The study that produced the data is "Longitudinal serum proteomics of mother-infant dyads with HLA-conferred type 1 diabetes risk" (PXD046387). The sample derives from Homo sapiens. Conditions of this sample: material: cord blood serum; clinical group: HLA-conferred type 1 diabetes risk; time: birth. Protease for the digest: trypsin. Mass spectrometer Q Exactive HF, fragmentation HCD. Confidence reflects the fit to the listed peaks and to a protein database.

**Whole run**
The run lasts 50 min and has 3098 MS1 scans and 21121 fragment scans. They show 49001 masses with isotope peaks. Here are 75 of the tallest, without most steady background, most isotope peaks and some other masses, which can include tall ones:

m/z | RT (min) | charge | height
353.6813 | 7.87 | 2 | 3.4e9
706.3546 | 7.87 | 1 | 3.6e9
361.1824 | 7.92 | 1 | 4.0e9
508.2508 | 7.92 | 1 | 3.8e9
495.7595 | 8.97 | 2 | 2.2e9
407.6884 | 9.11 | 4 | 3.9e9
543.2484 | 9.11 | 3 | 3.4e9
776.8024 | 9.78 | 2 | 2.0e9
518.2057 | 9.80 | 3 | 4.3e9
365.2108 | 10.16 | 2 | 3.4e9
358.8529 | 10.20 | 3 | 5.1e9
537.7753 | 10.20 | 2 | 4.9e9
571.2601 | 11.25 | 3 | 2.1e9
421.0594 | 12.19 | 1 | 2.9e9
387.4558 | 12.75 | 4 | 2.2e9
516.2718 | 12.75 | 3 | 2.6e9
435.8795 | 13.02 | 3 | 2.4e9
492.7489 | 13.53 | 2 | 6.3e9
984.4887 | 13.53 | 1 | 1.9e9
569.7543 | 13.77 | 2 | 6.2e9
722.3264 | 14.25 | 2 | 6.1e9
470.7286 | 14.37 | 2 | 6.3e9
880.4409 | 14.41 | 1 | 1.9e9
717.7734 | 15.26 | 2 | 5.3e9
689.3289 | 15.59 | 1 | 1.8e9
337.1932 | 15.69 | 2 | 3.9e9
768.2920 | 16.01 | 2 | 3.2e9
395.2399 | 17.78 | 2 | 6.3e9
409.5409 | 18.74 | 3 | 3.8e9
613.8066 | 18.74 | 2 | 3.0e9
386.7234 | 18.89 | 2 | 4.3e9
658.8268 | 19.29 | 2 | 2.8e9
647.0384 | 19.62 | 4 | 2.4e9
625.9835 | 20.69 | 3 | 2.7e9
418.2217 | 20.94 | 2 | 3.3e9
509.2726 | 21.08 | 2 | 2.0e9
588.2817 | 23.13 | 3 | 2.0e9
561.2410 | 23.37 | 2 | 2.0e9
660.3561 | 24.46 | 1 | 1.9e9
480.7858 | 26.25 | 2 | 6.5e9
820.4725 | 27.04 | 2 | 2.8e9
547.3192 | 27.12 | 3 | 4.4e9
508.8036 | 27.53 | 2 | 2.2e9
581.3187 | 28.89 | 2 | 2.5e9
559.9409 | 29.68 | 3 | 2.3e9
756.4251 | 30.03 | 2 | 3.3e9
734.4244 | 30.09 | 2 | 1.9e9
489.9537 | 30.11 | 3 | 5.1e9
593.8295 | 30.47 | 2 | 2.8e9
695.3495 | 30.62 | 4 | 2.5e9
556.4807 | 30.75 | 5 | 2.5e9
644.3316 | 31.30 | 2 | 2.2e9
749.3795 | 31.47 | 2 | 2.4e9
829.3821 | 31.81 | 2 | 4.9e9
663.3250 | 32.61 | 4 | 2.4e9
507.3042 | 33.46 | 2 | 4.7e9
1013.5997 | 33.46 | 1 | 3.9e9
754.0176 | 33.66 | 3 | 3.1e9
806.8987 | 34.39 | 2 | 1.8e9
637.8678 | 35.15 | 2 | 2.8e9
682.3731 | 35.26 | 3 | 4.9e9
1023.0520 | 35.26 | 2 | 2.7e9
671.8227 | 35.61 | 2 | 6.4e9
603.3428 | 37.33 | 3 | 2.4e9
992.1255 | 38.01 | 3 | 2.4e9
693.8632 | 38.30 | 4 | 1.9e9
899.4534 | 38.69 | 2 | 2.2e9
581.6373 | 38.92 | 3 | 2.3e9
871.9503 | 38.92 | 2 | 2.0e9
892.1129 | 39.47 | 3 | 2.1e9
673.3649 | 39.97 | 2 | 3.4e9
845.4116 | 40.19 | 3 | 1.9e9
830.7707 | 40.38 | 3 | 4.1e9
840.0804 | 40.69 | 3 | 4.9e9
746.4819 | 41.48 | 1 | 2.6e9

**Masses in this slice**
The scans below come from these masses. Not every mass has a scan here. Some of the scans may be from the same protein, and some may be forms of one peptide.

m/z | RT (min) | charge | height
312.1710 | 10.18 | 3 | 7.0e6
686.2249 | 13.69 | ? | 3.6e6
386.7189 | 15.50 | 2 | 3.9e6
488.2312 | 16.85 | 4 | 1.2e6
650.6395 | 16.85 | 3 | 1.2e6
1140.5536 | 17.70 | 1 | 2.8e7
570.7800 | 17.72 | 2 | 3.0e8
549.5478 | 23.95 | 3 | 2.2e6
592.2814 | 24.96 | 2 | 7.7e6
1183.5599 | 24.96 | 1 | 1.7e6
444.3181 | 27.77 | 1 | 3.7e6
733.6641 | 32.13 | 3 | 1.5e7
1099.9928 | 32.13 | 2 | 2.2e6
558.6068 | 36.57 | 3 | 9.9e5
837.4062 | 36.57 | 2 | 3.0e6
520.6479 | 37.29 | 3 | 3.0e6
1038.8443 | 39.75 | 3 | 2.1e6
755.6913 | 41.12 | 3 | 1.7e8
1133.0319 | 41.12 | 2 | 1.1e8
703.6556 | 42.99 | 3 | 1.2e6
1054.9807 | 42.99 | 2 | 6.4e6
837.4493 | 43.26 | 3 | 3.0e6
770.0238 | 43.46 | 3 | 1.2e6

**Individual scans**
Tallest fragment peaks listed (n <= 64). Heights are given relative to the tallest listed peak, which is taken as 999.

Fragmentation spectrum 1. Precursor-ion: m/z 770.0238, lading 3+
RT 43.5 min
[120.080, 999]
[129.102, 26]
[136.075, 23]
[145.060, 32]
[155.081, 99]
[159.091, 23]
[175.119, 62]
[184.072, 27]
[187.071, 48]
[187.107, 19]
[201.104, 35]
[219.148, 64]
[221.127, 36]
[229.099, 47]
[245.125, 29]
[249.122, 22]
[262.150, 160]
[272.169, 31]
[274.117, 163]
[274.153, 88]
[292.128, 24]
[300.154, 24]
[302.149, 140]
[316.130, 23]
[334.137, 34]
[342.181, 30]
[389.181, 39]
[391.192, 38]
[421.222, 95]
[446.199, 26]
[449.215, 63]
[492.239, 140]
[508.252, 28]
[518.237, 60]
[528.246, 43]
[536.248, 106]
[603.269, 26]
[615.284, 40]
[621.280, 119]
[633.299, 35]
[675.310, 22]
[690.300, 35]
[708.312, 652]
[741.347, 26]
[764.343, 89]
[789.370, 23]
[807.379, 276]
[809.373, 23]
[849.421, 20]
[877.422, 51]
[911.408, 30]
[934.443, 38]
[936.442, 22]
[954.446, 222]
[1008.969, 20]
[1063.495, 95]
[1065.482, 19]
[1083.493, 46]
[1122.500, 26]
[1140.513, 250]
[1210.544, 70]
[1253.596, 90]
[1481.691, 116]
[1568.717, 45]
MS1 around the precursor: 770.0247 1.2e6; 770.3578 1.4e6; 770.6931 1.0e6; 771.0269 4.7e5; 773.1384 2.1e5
Sequences that fit:
- (+43.01)-TFPGFFSPMLGEFVSETESR	probable
Protein: Fibrinogen alpha chain (FGA, P02671)
Peaks accounted for:
imm F: 120.080
b1: 145.060
PG internal: 155.081
y1: 175.119
GE internal: 187.071
VS internal: 187.107
PM-CO internal: 201.104
PM internal: 229.099
y2-NH3: 245.125
y2: 262.150
b2-H2O: 274.117
b2: 292.128
LGE internal: 300.154
FPG internal: 302.149
SPM internal: 316.130
GEF internal: 334.137
PML internal: 342.181
b3: 389.181
y3: 391.192
b4: 446.199
FPGF internal: 449.215
y4: 492.239
PMLGE internal: 528.246
PGFFS internal: 536.248
y5-H2O: 603.269
y5: 621.280
PGFFSP internal: 633.299
PMLGEF internal: 675.310
y6-H2O: 690.300
y6: 708.312
y13²⁺: 741.347
precursor-NH3³⁺: 764.343
y7-H2O: 789.370
y7: 807.379
y8-H2O: 936.442
y8: 954.446
y18²⁺: 1008.969
y9-H2O: 1065.482
y9: 1083.493
y10-H2O: 1122.500
y10: 1140.513
y11: 1253.596
y13: 1481.691
y14: 1568.717

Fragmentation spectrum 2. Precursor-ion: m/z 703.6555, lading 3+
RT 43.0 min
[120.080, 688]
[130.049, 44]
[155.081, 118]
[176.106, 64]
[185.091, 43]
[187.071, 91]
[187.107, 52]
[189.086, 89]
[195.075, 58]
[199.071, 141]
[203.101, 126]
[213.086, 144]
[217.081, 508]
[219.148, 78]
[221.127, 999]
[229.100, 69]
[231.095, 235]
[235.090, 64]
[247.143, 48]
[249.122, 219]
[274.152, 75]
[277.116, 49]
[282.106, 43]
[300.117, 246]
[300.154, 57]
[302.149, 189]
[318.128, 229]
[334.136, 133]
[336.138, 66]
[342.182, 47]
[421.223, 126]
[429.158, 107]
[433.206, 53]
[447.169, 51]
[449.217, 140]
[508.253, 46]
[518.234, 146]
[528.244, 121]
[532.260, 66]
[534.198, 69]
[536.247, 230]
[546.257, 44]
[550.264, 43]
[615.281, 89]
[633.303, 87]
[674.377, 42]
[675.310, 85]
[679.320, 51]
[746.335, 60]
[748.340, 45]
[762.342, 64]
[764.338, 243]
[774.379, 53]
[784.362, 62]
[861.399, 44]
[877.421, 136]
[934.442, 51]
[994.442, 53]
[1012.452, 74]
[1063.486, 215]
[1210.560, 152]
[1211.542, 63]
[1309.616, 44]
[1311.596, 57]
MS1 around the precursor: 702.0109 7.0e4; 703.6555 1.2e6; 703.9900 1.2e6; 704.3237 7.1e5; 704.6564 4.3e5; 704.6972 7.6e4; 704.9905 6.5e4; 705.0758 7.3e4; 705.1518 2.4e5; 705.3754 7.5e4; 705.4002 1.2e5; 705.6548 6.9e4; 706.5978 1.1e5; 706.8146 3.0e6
Sequences that fit:
- TFPGFFSPMLGEFVSETES	probable
Protein: Fibrinogen alpha chain (FGA, P02671)
Peaks accounted for:
imm F: 120.080
PG internal: 155.081
SP internal: 185.091
GE internal: 187.071
VS internal: 187.107
ET-CO internal: 203.101
ET-H2O internal: 213.086
y2-H2O: 217.081
FV-CO internal: 219.148
a2: 221.127
PM internal: 229.100
ET internal: 231.095
y2: 235.090
FV internal: 247.143
b2: 249.122
EF internal: 277.116
LGE internal: 300.154
FPG internal: 302.149
y3-H2O: 318.128
GEF internal: 334.136
y3: 336.138
PML internal: 342.182
GEFV internal: 433.206
y4-H2O: 447.169
FPGF internal: 449.217
PMLGE internal: 528.244
y5-H2O: 534.198
PGFFS internal: 536.247
b5: 550.264
PGFFSP internal: 633.303
PMLGEF internal: 675.310
b6-H2O: 679.320
b7: 784.362
b9-H2O: 994.442
b9: 1012.452
b12: 1311.596

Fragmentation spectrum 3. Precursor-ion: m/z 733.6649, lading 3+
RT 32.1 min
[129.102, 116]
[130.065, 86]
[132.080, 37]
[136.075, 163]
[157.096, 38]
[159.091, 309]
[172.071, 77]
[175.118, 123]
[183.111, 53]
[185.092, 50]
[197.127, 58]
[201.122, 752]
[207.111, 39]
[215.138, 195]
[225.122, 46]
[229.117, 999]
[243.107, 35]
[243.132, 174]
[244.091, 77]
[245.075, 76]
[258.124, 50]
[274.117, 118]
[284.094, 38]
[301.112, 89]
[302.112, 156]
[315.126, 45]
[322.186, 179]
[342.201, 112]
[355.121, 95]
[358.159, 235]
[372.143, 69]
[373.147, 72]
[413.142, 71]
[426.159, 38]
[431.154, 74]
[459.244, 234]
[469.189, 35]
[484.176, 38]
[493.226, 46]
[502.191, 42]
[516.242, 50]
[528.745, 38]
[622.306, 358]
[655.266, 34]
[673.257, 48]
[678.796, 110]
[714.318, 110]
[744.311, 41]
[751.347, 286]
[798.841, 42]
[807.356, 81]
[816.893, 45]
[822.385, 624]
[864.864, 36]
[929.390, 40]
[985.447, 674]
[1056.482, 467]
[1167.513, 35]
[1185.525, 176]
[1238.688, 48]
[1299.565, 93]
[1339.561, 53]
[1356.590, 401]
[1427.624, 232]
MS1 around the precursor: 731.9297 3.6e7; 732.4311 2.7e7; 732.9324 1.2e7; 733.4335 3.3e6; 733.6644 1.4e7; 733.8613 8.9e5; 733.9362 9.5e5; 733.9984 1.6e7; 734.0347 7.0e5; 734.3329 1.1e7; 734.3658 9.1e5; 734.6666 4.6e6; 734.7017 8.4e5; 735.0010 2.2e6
Sequences that fit:
- VELEDWAGNEAYAEYHFR	confident
Protein: Fibrinogen alpha chain (FGA, P02671)
Peaks accounted for:
imm Y: 136.075
imm W: 159.091
GN internal: 172.071
y1: 175.118
a2: 201.122
EL-CO internal: 215.138
EL-H2O internal: 225.122
b2: 229.117
AGN internal: 243.107
EL internal: 243.132
NE internal: 244.091
ED internal: 245.075
WA internal: 258.124
DW-CO internal: 274.117
GNE internal: 301.112
DW internal: 302.112
NEA internal: 315.126
y2: 322.186
b3: 342.201
LED internal: 358.159
DWA internal: 373.147
EDW-H2O internal: 413.142
EDW internal: 431.154
y3: 459.244
y7²⁺: 493.226
EDWA internal: 502.191
y8²⁺: 528.745
y4: 622.306
y11²⁺: 678.796
y12²⁺: 714.318
y5: 751.347
y13-NH3²⁺: 798.841
y13²⁺: 807.356
y6: 822.385
y14²⁺: 864.864
y15²⁺: 929.390
y7: 985.447
y8: 1056.482
y9-H2O: 1167.513
y9: 1185.525
y10: 1299.565
y11-NH3: 1339.561
y11: 1356.590
y12: 1427.624

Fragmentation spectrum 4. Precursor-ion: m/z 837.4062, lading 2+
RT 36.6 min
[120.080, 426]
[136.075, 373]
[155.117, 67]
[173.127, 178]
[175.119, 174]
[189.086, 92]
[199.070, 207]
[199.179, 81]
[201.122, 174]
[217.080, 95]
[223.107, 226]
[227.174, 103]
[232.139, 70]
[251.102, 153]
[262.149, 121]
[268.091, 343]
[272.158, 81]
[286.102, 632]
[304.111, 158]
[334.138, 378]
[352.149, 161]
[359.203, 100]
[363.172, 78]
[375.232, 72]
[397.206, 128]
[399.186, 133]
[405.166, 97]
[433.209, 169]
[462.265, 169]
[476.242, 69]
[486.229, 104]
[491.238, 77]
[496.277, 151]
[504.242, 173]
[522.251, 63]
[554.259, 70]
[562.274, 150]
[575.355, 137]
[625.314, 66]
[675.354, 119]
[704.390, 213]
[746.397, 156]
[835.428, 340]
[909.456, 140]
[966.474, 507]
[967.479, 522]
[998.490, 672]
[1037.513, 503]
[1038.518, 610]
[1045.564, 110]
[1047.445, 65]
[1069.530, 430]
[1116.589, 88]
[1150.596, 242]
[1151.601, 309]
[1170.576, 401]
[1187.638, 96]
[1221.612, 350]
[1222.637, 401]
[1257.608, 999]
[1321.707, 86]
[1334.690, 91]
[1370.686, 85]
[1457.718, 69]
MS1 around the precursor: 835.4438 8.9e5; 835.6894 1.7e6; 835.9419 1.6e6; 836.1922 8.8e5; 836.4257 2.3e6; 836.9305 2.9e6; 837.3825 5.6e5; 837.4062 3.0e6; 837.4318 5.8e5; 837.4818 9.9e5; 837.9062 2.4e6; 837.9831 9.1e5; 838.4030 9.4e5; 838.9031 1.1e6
Sequences that fit:
- N(+0.98)TSISTAYMELSSLR	confident
Protein: Immunoglobulin heavy variable 1-8 (IGHV1-8, P0DP01)
Peaks accounted for:
imm Y: 136.075
SI-CO internal: 173.127
y1: 175.119
a2: 189.086
b2-H2O: 199.070
SI internal: 201.122
b2: 217.080
b3-H2O: 286.102
b3: 304.111
y3: 375.232
b4-H2O: 399.186
y4: 462.265
y8-NH3²⁺: 491.238
y5: 575.355
y6: 704.390
y7: 835.428
y8: 998.490
y9: 1069.530
y10: 1170.576
y11: 1257.608
y12: 1370.686
y13: 1457.718

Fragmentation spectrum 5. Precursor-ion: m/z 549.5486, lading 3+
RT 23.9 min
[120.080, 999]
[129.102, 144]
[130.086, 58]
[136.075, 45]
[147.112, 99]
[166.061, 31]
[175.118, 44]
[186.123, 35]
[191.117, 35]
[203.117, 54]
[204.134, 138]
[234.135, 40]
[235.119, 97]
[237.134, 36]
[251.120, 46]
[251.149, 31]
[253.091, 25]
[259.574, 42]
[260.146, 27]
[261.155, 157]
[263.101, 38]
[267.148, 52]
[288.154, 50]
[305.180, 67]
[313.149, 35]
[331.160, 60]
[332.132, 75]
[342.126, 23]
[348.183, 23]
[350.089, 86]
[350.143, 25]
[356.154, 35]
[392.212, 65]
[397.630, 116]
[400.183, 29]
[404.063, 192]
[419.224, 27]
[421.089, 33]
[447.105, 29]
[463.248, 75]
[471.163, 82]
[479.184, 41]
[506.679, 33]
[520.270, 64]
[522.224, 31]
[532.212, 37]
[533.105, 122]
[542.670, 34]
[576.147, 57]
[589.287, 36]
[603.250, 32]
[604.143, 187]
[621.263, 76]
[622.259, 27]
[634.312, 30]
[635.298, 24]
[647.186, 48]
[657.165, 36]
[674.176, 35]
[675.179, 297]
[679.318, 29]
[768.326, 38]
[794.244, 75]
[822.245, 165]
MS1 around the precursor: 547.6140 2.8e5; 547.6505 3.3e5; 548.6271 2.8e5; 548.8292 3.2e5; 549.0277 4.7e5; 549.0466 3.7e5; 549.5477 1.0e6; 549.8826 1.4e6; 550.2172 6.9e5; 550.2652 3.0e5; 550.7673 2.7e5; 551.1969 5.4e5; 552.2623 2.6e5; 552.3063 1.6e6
Sequences that fit: no reliable match

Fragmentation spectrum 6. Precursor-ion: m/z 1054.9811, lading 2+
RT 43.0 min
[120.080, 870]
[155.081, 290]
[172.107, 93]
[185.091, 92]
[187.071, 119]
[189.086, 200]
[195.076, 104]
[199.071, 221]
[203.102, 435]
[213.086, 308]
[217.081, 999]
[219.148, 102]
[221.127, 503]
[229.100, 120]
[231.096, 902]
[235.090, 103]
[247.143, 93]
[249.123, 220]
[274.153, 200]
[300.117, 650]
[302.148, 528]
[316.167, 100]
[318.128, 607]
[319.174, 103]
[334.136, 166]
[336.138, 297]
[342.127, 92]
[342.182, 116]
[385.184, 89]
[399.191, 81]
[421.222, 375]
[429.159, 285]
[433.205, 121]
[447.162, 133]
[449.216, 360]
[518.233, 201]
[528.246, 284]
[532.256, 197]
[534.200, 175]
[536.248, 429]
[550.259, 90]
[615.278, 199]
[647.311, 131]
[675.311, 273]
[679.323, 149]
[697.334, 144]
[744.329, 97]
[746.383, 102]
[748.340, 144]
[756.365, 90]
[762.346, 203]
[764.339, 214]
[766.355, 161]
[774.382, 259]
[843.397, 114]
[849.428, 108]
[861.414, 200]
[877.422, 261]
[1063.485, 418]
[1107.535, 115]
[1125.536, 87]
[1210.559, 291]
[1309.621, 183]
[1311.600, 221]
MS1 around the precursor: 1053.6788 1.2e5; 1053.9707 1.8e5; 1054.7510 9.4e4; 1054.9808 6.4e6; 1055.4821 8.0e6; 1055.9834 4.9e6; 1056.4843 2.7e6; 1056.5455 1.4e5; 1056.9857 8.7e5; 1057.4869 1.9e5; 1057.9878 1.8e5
Same neutral mass as scan 2, at another charge and at about the same time. Shared peaks include scan 2's b2, b5, b12, y2 and y3.
Sequences that fit:
- TFPGFFSPMLGEFVSETES	probable
Protein: Fibrinogen alpha chain (FGA, P02671)
Peaks accounted for:
imm F: 120.080
y2-H2O: 217.081
a2: 221.127
y2: 235.090
b2: 249.123
FPG internal: 302.148
y3-H2O: 318.128
GEF internal: 334.136
y3: 336.138
PML internal: 342.182
b4-H2O: 385.184
GEFV internal: 433.205
y4-H2O: 447.162
FPGF internal: 449.216
PMLGE internal: 528.246
b5-H2O: 532.256
y5-H2O: 534.200
PGFFS internal: 536.248
b5: 550.259
PMLGEF internal: 675.311
b6-H2O: 679.323
b6: 697.334
b7-H2O: 766.355
b10-H2O: 1107.535
b10: 1125.536
b12: 1311.600

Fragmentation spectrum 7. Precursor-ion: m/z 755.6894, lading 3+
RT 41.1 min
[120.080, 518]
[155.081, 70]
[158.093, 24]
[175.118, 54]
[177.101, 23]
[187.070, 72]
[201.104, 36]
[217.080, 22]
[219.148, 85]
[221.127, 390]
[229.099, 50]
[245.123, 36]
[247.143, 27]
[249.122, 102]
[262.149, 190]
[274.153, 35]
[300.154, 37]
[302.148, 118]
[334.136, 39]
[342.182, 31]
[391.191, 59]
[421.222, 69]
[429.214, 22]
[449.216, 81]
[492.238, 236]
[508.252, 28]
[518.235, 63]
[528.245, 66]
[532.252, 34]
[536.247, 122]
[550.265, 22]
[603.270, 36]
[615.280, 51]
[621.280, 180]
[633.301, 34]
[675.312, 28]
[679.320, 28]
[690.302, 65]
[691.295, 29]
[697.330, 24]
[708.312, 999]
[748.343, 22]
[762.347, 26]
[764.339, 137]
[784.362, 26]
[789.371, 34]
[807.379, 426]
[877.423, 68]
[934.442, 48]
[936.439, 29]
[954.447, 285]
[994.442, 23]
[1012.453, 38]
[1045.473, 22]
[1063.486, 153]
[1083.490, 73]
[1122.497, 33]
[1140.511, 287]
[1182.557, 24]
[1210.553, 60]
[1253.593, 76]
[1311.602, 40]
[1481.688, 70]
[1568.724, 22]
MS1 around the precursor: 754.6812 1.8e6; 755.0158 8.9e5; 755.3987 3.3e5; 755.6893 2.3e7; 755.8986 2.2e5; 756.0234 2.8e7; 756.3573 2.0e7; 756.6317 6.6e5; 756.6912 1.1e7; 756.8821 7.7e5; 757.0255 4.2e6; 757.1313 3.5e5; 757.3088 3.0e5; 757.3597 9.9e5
Compared with scan 1, the neutral mass is about 43.00 Da lighter. Recurring here: that scan's y6, y7, y8, y9, y10, y11, y13 and y14. Shifted by that mass: scan 1's b2 to 249.122.
Sequences that fit:
- TFPGFFSPMLGEFVSETESR	confident
Protein: Fibrinogen alpha chain (FGA, P02671)
Peaks accounted for:
imm F: 120.080
PG internal: 155.081
y1-NH3: 158.093
y1: 175.118
GE internal: 187.070
PM-CO internal: 201.104
SE internal: 217.080
FV-CO internal: 219.148
a2: 221.127
PM internal: 229.099
y2-NH3: 245.123
FV internal: 247.143
b2: 249.122
y2: 262.149
LGE internal: 300.154
FPG internal: 302.148
GEF internal: 334.136
PML internal: 342.182
y3: 391.191
SPML internal: 429.214
FPGF internal: 449.216
y4: 492.238
PMLGE internal: 528.245
b5-H2O: 532.252
PGFFS internal: 536.247
b5: 550.265
y5-H2O: 603.270
y5: 621.280
PGFFSP internal: 633.301
PMLGEF internal: 675.312
b6-H2O: 679.320
y6-H2O: 690.302
b6: 697.330
y6: 708.312
b7: 784.362
y7-H2O: 789.371
y7: 807.379
y8-H2O: 936.439
y8: 954.447
b9-H2O: 994.442
b9: 1012.453
y9: 1083.490
y10-H2O: 1122.497
y10: 1140.511
b11: 1182.557
y11: 1253.593
b12: 1311.602
y13: 1481.688
y14: 1568.724

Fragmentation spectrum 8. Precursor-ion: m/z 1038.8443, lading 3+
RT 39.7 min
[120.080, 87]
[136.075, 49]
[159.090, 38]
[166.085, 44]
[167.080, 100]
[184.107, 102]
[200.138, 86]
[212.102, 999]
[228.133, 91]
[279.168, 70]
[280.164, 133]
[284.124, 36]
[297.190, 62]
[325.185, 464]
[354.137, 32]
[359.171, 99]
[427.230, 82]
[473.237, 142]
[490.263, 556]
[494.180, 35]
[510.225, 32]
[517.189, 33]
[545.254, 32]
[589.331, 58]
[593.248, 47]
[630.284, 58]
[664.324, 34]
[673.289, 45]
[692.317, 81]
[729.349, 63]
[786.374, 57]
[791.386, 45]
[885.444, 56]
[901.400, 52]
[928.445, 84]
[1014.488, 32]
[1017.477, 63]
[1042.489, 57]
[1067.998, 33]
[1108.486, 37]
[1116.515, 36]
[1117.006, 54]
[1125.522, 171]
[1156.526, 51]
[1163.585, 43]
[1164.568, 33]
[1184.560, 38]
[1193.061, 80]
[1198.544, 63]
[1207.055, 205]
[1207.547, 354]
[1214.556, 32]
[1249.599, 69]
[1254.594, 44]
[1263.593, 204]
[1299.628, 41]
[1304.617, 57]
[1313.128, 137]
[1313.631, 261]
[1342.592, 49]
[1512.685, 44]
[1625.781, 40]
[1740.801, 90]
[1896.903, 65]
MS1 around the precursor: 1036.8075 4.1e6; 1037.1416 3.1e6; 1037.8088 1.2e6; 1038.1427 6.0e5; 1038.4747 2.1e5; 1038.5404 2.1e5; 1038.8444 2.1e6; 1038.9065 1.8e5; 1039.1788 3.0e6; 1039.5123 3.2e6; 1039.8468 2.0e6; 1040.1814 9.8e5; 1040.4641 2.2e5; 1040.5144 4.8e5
Sequences that fit:
- VVC(+57.02)WFVHNNGEGLIDGVHTDYIVPNLF	confident
Protein: Inter-alpha-trypsin inhibitor heavy chain H3 (ITIH3, Q06033)
Peaks accounted for:
imm F: 120.080
imm Y: 136.075
imm W: 159.090
y1: 166.085
PN-CO internal: 184.107
NL-CO internal: 200.138
PN internal: 212.102
NL internal: 228.133
y2: 279.168
PNL internal: 325.185
HTD internal: 354.137
b3: 359.171
y4-NH3: 473.237
y4: 490.263
C(+57.02)WF internal: 494.180
b4: 545.254
y5: 589.331
VC(+57.02)WF internal: 593.248
a5: 664.324
b5: 692.317
b6: 791.386
b7: 928.445
a8: 1014.488
b18²⁺: 1017.477
b8: 1042.489
b19²⁺: 1067.998
b20-H2O²⁺: 1116.515
b20-NH3²⁺: 1117.006
b20²⁺: 1125.522
b9: 1156.526
b21-NH3²⁺: 1198.544
b21²⁺: 1207.055
b21²⁺ M+1: 1207.547
b22-H2O²⁺: 1254.594
b22²⁺: 1263.593
b23-NH3²⁺: 1304.617
b23²⁺: 1313.128
b23²⁺ M+1: 1313.631
b11: 1342.592
b13: 1512.685
b14: 1625.781
b15: 1740.801
b17: 1896.903

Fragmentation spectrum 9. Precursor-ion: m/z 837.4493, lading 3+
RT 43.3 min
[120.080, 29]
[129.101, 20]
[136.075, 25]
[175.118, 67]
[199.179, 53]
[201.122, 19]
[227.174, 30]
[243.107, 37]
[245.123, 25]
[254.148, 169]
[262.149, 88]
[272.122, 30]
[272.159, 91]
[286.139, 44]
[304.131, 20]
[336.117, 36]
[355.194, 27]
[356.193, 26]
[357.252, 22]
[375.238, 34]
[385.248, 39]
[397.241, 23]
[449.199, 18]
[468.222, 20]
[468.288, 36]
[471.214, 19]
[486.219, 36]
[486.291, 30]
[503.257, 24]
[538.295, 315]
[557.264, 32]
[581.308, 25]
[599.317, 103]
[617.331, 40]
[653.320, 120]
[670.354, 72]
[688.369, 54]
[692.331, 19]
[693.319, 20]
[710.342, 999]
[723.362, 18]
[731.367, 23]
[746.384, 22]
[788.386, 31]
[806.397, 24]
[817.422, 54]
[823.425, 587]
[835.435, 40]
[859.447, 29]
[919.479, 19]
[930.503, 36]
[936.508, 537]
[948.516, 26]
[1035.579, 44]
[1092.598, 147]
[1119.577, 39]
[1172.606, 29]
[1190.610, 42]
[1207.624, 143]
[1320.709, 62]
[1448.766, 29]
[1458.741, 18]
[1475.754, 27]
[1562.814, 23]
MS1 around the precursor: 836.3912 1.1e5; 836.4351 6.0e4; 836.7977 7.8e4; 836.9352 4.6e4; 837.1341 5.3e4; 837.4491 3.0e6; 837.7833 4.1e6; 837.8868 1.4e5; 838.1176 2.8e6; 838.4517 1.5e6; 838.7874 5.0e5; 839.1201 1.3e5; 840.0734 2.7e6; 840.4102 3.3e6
Sequences that fit:
- ASLLTMAFLNGALDGVILGDYLSR	confident
Protein: N-acetylmuramoyl-L-alanine amidase (PGLYRP2, Q96PD5)
Peaks accounted for:
imm F: 120.080
imm Y: 136.075
y1: 175.118
LL-CO internal: 199.179
SL internal: 201.122
LL internal: 227.174
NGA internal: 243.107
y2-NH3: 245.123
b3-H2O: 254.148
y2: 262.149
DGV internal: 272.122
b3: 272.159
LDG internal: 286.139
TMA internal: 304.131
GDY internal: 336.117
LNGA internal: 356.193
LGDY internal: 449.199
b5: 486.291
y4: 538.295
b6-H2O: 599.317
b6: 617.331
y5: 653.320
b7-H2O: 670.354
b7: 688.369
y6-H2O: 692.331
y6-NH3: 693.319
y6: 710.342
y7-NH3: 806.397
b8-H2O: 817.422
y7: 823.425
b8: 835.435
y8-NH3: 919.479
b9-H2O: 930.503
y8: 936.508
b9: 948.516
y9: 1035.579
y10: 1092.598
b11: 1119.577
b12-H2O: 1172.606
b12: 1190.610
y11: 1207.624
y12: 1320.709
y14: 1448.766
b15: 1475.754
y15: 1562.814

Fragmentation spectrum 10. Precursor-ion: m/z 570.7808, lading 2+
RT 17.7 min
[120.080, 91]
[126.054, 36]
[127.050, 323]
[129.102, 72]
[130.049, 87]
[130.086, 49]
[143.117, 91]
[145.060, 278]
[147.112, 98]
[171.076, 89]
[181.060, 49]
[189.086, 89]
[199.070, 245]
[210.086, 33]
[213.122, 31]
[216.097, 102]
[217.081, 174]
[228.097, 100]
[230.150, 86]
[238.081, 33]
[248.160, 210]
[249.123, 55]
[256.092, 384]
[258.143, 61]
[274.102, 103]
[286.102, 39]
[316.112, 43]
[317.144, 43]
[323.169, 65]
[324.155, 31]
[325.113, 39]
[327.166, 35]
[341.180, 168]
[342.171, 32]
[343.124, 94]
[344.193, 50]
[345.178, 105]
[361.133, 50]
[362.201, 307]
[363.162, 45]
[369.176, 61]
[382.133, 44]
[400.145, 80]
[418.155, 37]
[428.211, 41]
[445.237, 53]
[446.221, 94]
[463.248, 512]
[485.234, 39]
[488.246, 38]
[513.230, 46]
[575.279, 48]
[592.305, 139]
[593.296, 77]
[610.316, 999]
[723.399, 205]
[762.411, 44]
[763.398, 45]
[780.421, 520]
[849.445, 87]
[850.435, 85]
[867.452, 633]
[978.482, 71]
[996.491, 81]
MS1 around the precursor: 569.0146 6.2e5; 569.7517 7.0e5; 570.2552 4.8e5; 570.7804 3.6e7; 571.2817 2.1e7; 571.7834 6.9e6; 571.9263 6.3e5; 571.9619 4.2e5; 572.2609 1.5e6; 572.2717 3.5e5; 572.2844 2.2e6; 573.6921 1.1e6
Sequences that fit:
- GSESGIFTNTK	confident
Protein: Fibrinogen alpha chain (FGA, P02671)
Peaks accounted for:
imm F: 120.080
b2-H2O: 127.050
y1-H2O: 129.102
y1-NH3: 130.086
b2: 145.060
y1: 147.112
SE-CO internal: 189.086
SE-H2O internal: 199.070
TN internal: 216.097
SE internal: 217.081
y2-H2O: 230.150
y2: 248.160
FT internal: 249.123
b3-H2O: 256.092
SGI internal: 258.143
b3: 274.102
TNT internal: 317.144
b4-H2O: 343.124
y3-H2O: 344.193
y3-NH3: 345.178
b4: 361.133
y3: 362.201
FTN internal: 363.162
b5-H2O: 400.145
b5: 418.155
y4-H2O: 445.237
y4-NH3: 446.221
y4: 463.248
b6-H2O: 513.230
y5-H2O: 592.305
y5-NH3: 593.296
y5: 610.316
y6: 723.399
y7-H2O: 762.411
y7-NH3: 763.398
y7: 780.421
y8-H2O: 849.445
y8: 867.452
y9-H2O: 978.482
y9: 996.491

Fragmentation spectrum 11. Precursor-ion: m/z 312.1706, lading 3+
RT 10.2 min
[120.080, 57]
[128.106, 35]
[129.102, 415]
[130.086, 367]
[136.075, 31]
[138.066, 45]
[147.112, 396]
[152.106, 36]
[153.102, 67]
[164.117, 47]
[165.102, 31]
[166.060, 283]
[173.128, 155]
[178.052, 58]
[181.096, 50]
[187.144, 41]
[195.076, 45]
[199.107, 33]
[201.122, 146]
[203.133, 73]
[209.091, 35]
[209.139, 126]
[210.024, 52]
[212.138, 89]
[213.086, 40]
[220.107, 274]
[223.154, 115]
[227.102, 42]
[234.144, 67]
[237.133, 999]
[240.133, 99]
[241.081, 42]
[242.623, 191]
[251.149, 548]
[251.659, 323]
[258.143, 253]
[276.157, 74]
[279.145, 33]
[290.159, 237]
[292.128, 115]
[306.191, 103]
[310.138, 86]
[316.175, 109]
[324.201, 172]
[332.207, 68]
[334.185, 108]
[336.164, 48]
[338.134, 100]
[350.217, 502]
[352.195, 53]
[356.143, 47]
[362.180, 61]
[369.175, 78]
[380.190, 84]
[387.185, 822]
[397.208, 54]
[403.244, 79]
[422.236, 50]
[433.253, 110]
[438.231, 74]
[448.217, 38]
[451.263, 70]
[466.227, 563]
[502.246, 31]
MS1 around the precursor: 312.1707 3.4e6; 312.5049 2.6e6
Sequences that fit:
- VHLTPEE(-18.01)K	likely
- VHLTPE(-18.01)EK	unlikely
Too few site-determining ions to place the modification firmly.
Protein: Hemoglobin subunit beta (HBB, P68871) (or a close relative)
Fragments explained for the first candidate:
y1-H2O: 129.102
y1-NH3: 130.086
y1: 147.112
TP-H2O internal: 181.096
TP internal: 199.107
PE-H2O internal: 209.091
a2: 209.139
EE(-18.01)-CO internal: 213.086
HL-CO internal: 223.154
PE internal: 227.102
b2: 237.133
y2-H2O: 240.133
EE(-18.01) internal: 241.081
y4²⁺: 242.623
HL internal: 251.149
y2: 258.143
y7³⁺: 279.145
b3-H2O: 332.207
HLT-H2O internal: 334.185
PEE(-18.01) internal: 338.134
b3: 350.217
HLT internal: 352.195
y3-H2O: 369.175
y3: 387.185
b4-H2O: 433.253
b4: 451.263
y4-H2O: 466.227

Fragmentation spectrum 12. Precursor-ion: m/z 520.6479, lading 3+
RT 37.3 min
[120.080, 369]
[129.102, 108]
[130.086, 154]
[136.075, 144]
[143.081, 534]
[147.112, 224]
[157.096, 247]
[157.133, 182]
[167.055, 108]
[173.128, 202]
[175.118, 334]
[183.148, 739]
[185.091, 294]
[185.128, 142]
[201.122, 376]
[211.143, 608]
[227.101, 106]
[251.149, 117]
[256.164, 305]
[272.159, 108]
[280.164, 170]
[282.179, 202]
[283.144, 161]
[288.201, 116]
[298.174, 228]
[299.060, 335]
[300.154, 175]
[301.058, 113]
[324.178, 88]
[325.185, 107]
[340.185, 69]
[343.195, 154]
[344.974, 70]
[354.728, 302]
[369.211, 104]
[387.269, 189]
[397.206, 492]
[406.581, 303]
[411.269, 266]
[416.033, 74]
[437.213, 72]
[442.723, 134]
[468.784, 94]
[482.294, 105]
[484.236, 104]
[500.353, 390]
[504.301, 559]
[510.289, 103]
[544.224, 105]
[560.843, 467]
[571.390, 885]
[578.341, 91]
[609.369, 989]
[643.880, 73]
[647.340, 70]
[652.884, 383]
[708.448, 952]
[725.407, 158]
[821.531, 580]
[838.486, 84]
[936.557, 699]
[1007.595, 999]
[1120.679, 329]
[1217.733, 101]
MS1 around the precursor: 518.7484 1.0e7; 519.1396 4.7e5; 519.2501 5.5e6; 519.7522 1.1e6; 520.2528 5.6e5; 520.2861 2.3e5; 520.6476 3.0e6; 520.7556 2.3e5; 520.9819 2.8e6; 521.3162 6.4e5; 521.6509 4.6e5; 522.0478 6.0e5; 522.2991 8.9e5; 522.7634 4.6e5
Sequences that fit:
- AALSPLADLHALVLR	confident
Protein: Hemoglobin subunit mu (HBM, Q6B0K9) (or a close relative)
Peaks accounted for:
b2: 143.081
SP-CO internal: 157.096
AL-CO internal: 157.133
LS-CO internal: 173.128
y1: 175.118
PL-CO internal: 183.148
SP internal: 185.091
AL internal: 185.128
LS internal: 201.122
PL internal: 211.143
LH internal: 251.149
b3: 256.164
ALS internal: 272.159
LSP-H2O internal: 280.164
PLA internal: 282.179
y2: 288.201
LSP internal: 298.174
LAD internal: 300.154
b4-H2O: 325.185
b4: 343.195
y6²⁺: 354.728
ALSP internal: 369.211
y3: 387.269
PLAD internal: 397.206
y7²⁺: 411.269
ADLH internal: 437.213
y8²⁺: 468.784
y4: 500.353
y9²⁺: 504.301
PLADL internal: 510.289
y10²⁺: 560.843
y5: 571.390
y11²⁺: 609.369
y12-H2O²⁺: 643.880
y12²⁺: 652.884
y6: 708.448
y7: 821.531
y8: 936.557
y9: 1007.595
y10: 1120.679
y11: 1217.733

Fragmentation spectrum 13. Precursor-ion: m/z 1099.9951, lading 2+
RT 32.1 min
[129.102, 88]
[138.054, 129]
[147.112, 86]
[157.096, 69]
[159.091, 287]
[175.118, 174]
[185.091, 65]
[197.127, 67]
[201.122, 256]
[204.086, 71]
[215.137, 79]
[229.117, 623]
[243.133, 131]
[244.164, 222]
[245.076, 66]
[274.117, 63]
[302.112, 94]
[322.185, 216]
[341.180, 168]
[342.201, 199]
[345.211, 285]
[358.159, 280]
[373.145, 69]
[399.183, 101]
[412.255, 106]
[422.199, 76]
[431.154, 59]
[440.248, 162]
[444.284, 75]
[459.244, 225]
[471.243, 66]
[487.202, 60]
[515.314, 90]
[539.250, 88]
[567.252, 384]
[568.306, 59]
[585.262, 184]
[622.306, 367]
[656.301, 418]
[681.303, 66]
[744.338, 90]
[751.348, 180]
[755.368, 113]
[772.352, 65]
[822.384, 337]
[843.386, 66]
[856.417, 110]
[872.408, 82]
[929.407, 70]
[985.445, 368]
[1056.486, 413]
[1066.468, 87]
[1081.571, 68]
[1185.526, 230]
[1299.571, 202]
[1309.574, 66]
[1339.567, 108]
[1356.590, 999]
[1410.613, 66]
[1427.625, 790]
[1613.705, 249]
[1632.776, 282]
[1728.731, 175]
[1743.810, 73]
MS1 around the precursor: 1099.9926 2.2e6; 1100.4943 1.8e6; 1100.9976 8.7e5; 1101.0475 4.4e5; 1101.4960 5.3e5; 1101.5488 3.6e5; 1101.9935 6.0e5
The same neutral mass as scan 3, in a different charge state and at about the same time. Shared peaks include that scan's y5, y6, y7, y8, y9, y10, y11 and y12.
Sequences that fit:
- VELEDWAGNEAYAEYHFR	confident
Protein: Fibrinogen alpha chain (FGA, P02671)
Peaks accounted for:
imm W: 159.091
y1: 175.118
a2: 201.122
EL-CO internal: 215.137
b2: 229.117
EL internal: 243.133
ED internal: 245.076
DW-CO internal: 274.117
DW internal: 302.112
y2: 322.185
b3: 342.201
LED internal: 358.159
EDW internal: 431.154
y3: 459.244
b4: 471.243
ELED internal: 487.202
y4: 622.306
y5: 751.348
b6: 772.352
y6: 822.384
b7: 843.386
y7: 985.445
y8: 1056.486
y9: 1185.526
y10: 1299.571
y11-NH3: 1339.567
y11: 1356.590
y12: 1427.625
y13: 1613.705
y14: 1728.731

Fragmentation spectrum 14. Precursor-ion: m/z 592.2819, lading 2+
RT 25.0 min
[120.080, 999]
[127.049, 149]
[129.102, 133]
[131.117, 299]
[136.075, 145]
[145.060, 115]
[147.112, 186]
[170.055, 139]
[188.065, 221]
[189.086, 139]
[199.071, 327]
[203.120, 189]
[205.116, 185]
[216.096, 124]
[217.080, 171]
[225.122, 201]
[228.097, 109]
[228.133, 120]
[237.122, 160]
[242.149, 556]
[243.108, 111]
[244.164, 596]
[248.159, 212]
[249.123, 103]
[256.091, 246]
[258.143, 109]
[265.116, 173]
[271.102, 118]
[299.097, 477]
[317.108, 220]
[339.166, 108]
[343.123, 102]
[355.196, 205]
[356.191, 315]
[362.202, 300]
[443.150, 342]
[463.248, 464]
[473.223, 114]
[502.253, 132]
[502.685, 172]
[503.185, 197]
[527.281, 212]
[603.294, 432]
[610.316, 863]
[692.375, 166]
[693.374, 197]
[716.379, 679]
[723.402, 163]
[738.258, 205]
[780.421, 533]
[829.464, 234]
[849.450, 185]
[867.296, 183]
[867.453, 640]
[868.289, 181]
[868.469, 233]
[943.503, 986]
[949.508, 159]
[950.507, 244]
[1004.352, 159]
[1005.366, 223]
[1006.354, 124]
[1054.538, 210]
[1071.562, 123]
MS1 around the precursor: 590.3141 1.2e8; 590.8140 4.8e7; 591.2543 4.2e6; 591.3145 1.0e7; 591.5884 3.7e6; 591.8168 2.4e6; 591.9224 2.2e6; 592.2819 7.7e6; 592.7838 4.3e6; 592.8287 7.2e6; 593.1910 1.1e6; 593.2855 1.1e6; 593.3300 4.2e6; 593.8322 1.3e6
Against scan 10, the neutral mass is about 43.00 Da heavier. Shared peaks include that scan's y1, y2, y3, y4, y5, y6, y7 and y8. Shifted by that mass: that scan's b2 to 188.065, b3 to 317.108.
Sequences that fit:
- (+43.01)-GSESGIFTNTK	probable
Protein: Fibrinogen alpha chain (FGA, P02671)
Peaks accounted for:
imm F: 120.080
y1-H2O: 129.102
y1: 147.112
b2-H2O: 170.055
b2: 188.065
y2: 248.159
SGI internal: 258.143
b3-H2O: 299.097
b3: 317.108
y3: 362.202
b5-H2O: 443.150
y4: 463.248
y5: 610.316
y6: 723.402
y7: 780.421
y8-H2O: 849.450
y8: 867.453

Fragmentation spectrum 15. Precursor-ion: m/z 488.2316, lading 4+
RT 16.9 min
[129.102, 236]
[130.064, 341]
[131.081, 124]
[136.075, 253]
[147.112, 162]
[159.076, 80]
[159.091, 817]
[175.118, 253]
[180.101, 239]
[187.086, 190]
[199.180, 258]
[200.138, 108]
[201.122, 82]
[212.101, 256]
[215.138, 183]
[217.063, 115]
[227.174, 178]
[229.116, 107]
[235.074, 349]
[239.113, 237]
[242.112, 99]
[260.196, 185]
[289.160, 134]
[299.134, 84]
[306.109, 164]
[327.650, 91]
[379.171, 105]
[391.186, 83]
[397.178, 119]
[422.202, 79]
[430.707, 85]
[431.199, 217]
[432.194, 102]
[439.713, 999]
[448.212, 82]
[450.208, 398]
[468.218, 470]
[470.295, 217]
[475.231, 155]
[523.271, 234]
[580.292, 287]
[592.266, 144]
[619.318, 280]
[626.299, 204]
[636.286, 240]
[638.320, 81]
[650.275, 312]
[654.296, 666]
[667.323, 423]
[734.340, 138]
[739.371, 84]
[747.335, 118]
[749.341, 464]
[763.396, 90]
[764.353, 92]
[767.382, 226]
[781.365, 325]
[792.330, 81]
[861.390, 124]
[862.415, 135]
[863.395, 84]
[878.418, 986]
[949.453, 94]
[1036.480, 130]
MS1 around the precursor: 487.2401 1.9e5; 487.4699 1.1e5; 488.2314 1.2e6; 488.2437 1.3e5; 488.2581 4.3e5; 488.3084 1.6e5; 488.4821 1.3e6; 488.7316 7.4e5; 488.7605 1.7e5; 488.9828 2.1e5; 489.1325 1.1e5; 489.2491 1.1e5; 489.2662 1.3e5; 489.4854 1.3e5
Sequences that fit:
- HTASAWLM(+15.99)SAPNSGPHNR	confident
Protein: N-acetylmuramoyl-L-alanine amidase (PGLYRP2, Q96PD5)
Peaks accounted for:
AS-CO internal: 131.081
AS internal: 159.076
imm W: 159.091
y1: 175.118
PN internal: 212.101
M(+15.99)S-H2O internal: 217.063
M(+15.99)S internal: 235.074
b2: 239.113
SGP internal: 242.112
y2: 289.160
PNS internal: 299.134
M(+15.99)SA internal: 306.109
b6²⁺: 327.650
b4-H2O: 379.171
y7²⁺: 391.186
b4: 397.178
y8-H2O²⁺: 430.707
y8-NH3²⁺: 431.199
y8²⁺: 439.713
b5-H2O: 450.208
b5: 468.218
y9²⁺: 475.231
y4: 523.271
y5: 580.292
y11²⁺: 592.266
a6: 626.299
b6-H2O: 636.286
b6: 654.296
y6: 667.323
b7: 767.382
y7: 781.365
y8-NH3: 861.390
y8: 878.418
y9: 949.453
y10: 1036.480

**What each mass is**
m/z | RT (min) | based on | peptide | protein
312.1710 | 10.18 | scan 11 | VHLTPEE(-18.01)K (site uncertain) | HBB (or a close relative)
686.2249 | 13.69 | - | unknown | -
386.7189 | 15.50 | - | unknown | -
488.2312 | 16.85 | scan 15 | HTASAWLM(+15.99)SAPNSGPHNR | PGLYRP2
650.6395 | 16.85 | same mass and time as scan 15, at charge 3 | HTASAWLM(+15.99)SAPNSGPHNR | PGLYRP2
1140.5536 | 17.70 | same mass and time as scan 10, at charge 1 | GSESGIFTNTK | FGA
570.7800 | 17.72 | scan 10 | GSESGIFTNTK | FGA
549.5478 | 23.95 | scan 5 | unknown | -
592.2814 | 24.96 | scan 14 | (+43.01)-GSESGIFTNTK | FGA
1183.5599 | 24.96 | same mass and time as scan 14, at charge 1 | (+43.01)-GSESGIFTNTK | FGA
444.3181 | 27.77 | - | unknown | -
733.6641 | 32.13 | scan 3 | VELEDWAGNEAYAEYHFR | FGA
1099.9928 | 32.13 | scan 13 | VELEDWAGNEAYAEYHFR | FGA
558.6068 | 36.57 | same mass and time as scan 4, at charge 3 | N(+0.98)TSISTAYMELSSLR | IGHV1-8
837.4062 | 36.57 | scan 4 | N(+0.98)TSISTAYMELSSLR | IGHV1-8
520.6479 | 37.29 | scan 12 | AALSPLADLHALVLR | HBM (or a close relative)
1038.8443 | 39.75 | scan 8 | VVC(+57.02)WFVHNNGEGLIDGVHTDYIVPNLF | ITIH3
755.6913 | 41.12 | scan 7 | TFPGFFSPMLGEFVSETESR | FGA
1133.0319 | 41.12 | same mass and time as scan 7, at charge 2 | TFPGFFSPMLGEFVSETESR | FGA
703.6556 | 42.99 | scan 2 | TFPGFFSPMLGEFVSETES | FGA
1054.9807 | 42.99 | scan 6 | TFPGFFSPMLGEFVSETES | FGA
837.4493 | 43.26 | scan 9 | ASLLTMAFLNGALDGVILGDYLSR | PGLYRP2
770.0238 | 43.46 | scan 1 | (+43.01)-TFPGFFSPMLGEFVSETESR | FGA

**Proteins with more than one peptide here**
- Scans 1, 2, 3, 6, 7, 10, 13 and 14: 4 peptides of Fibrinogen alpha chain (FGA, P02671). These scans cover residues 528-558 and 726-743 of its 866 residues.
- Scans 9 and 15: 2 peptides of N-acetylmuramoyl-L-alanine amidase (PGLYRP2, Q96PD5). These scans cover residues 48-65 and 265-288 of its 576 residues.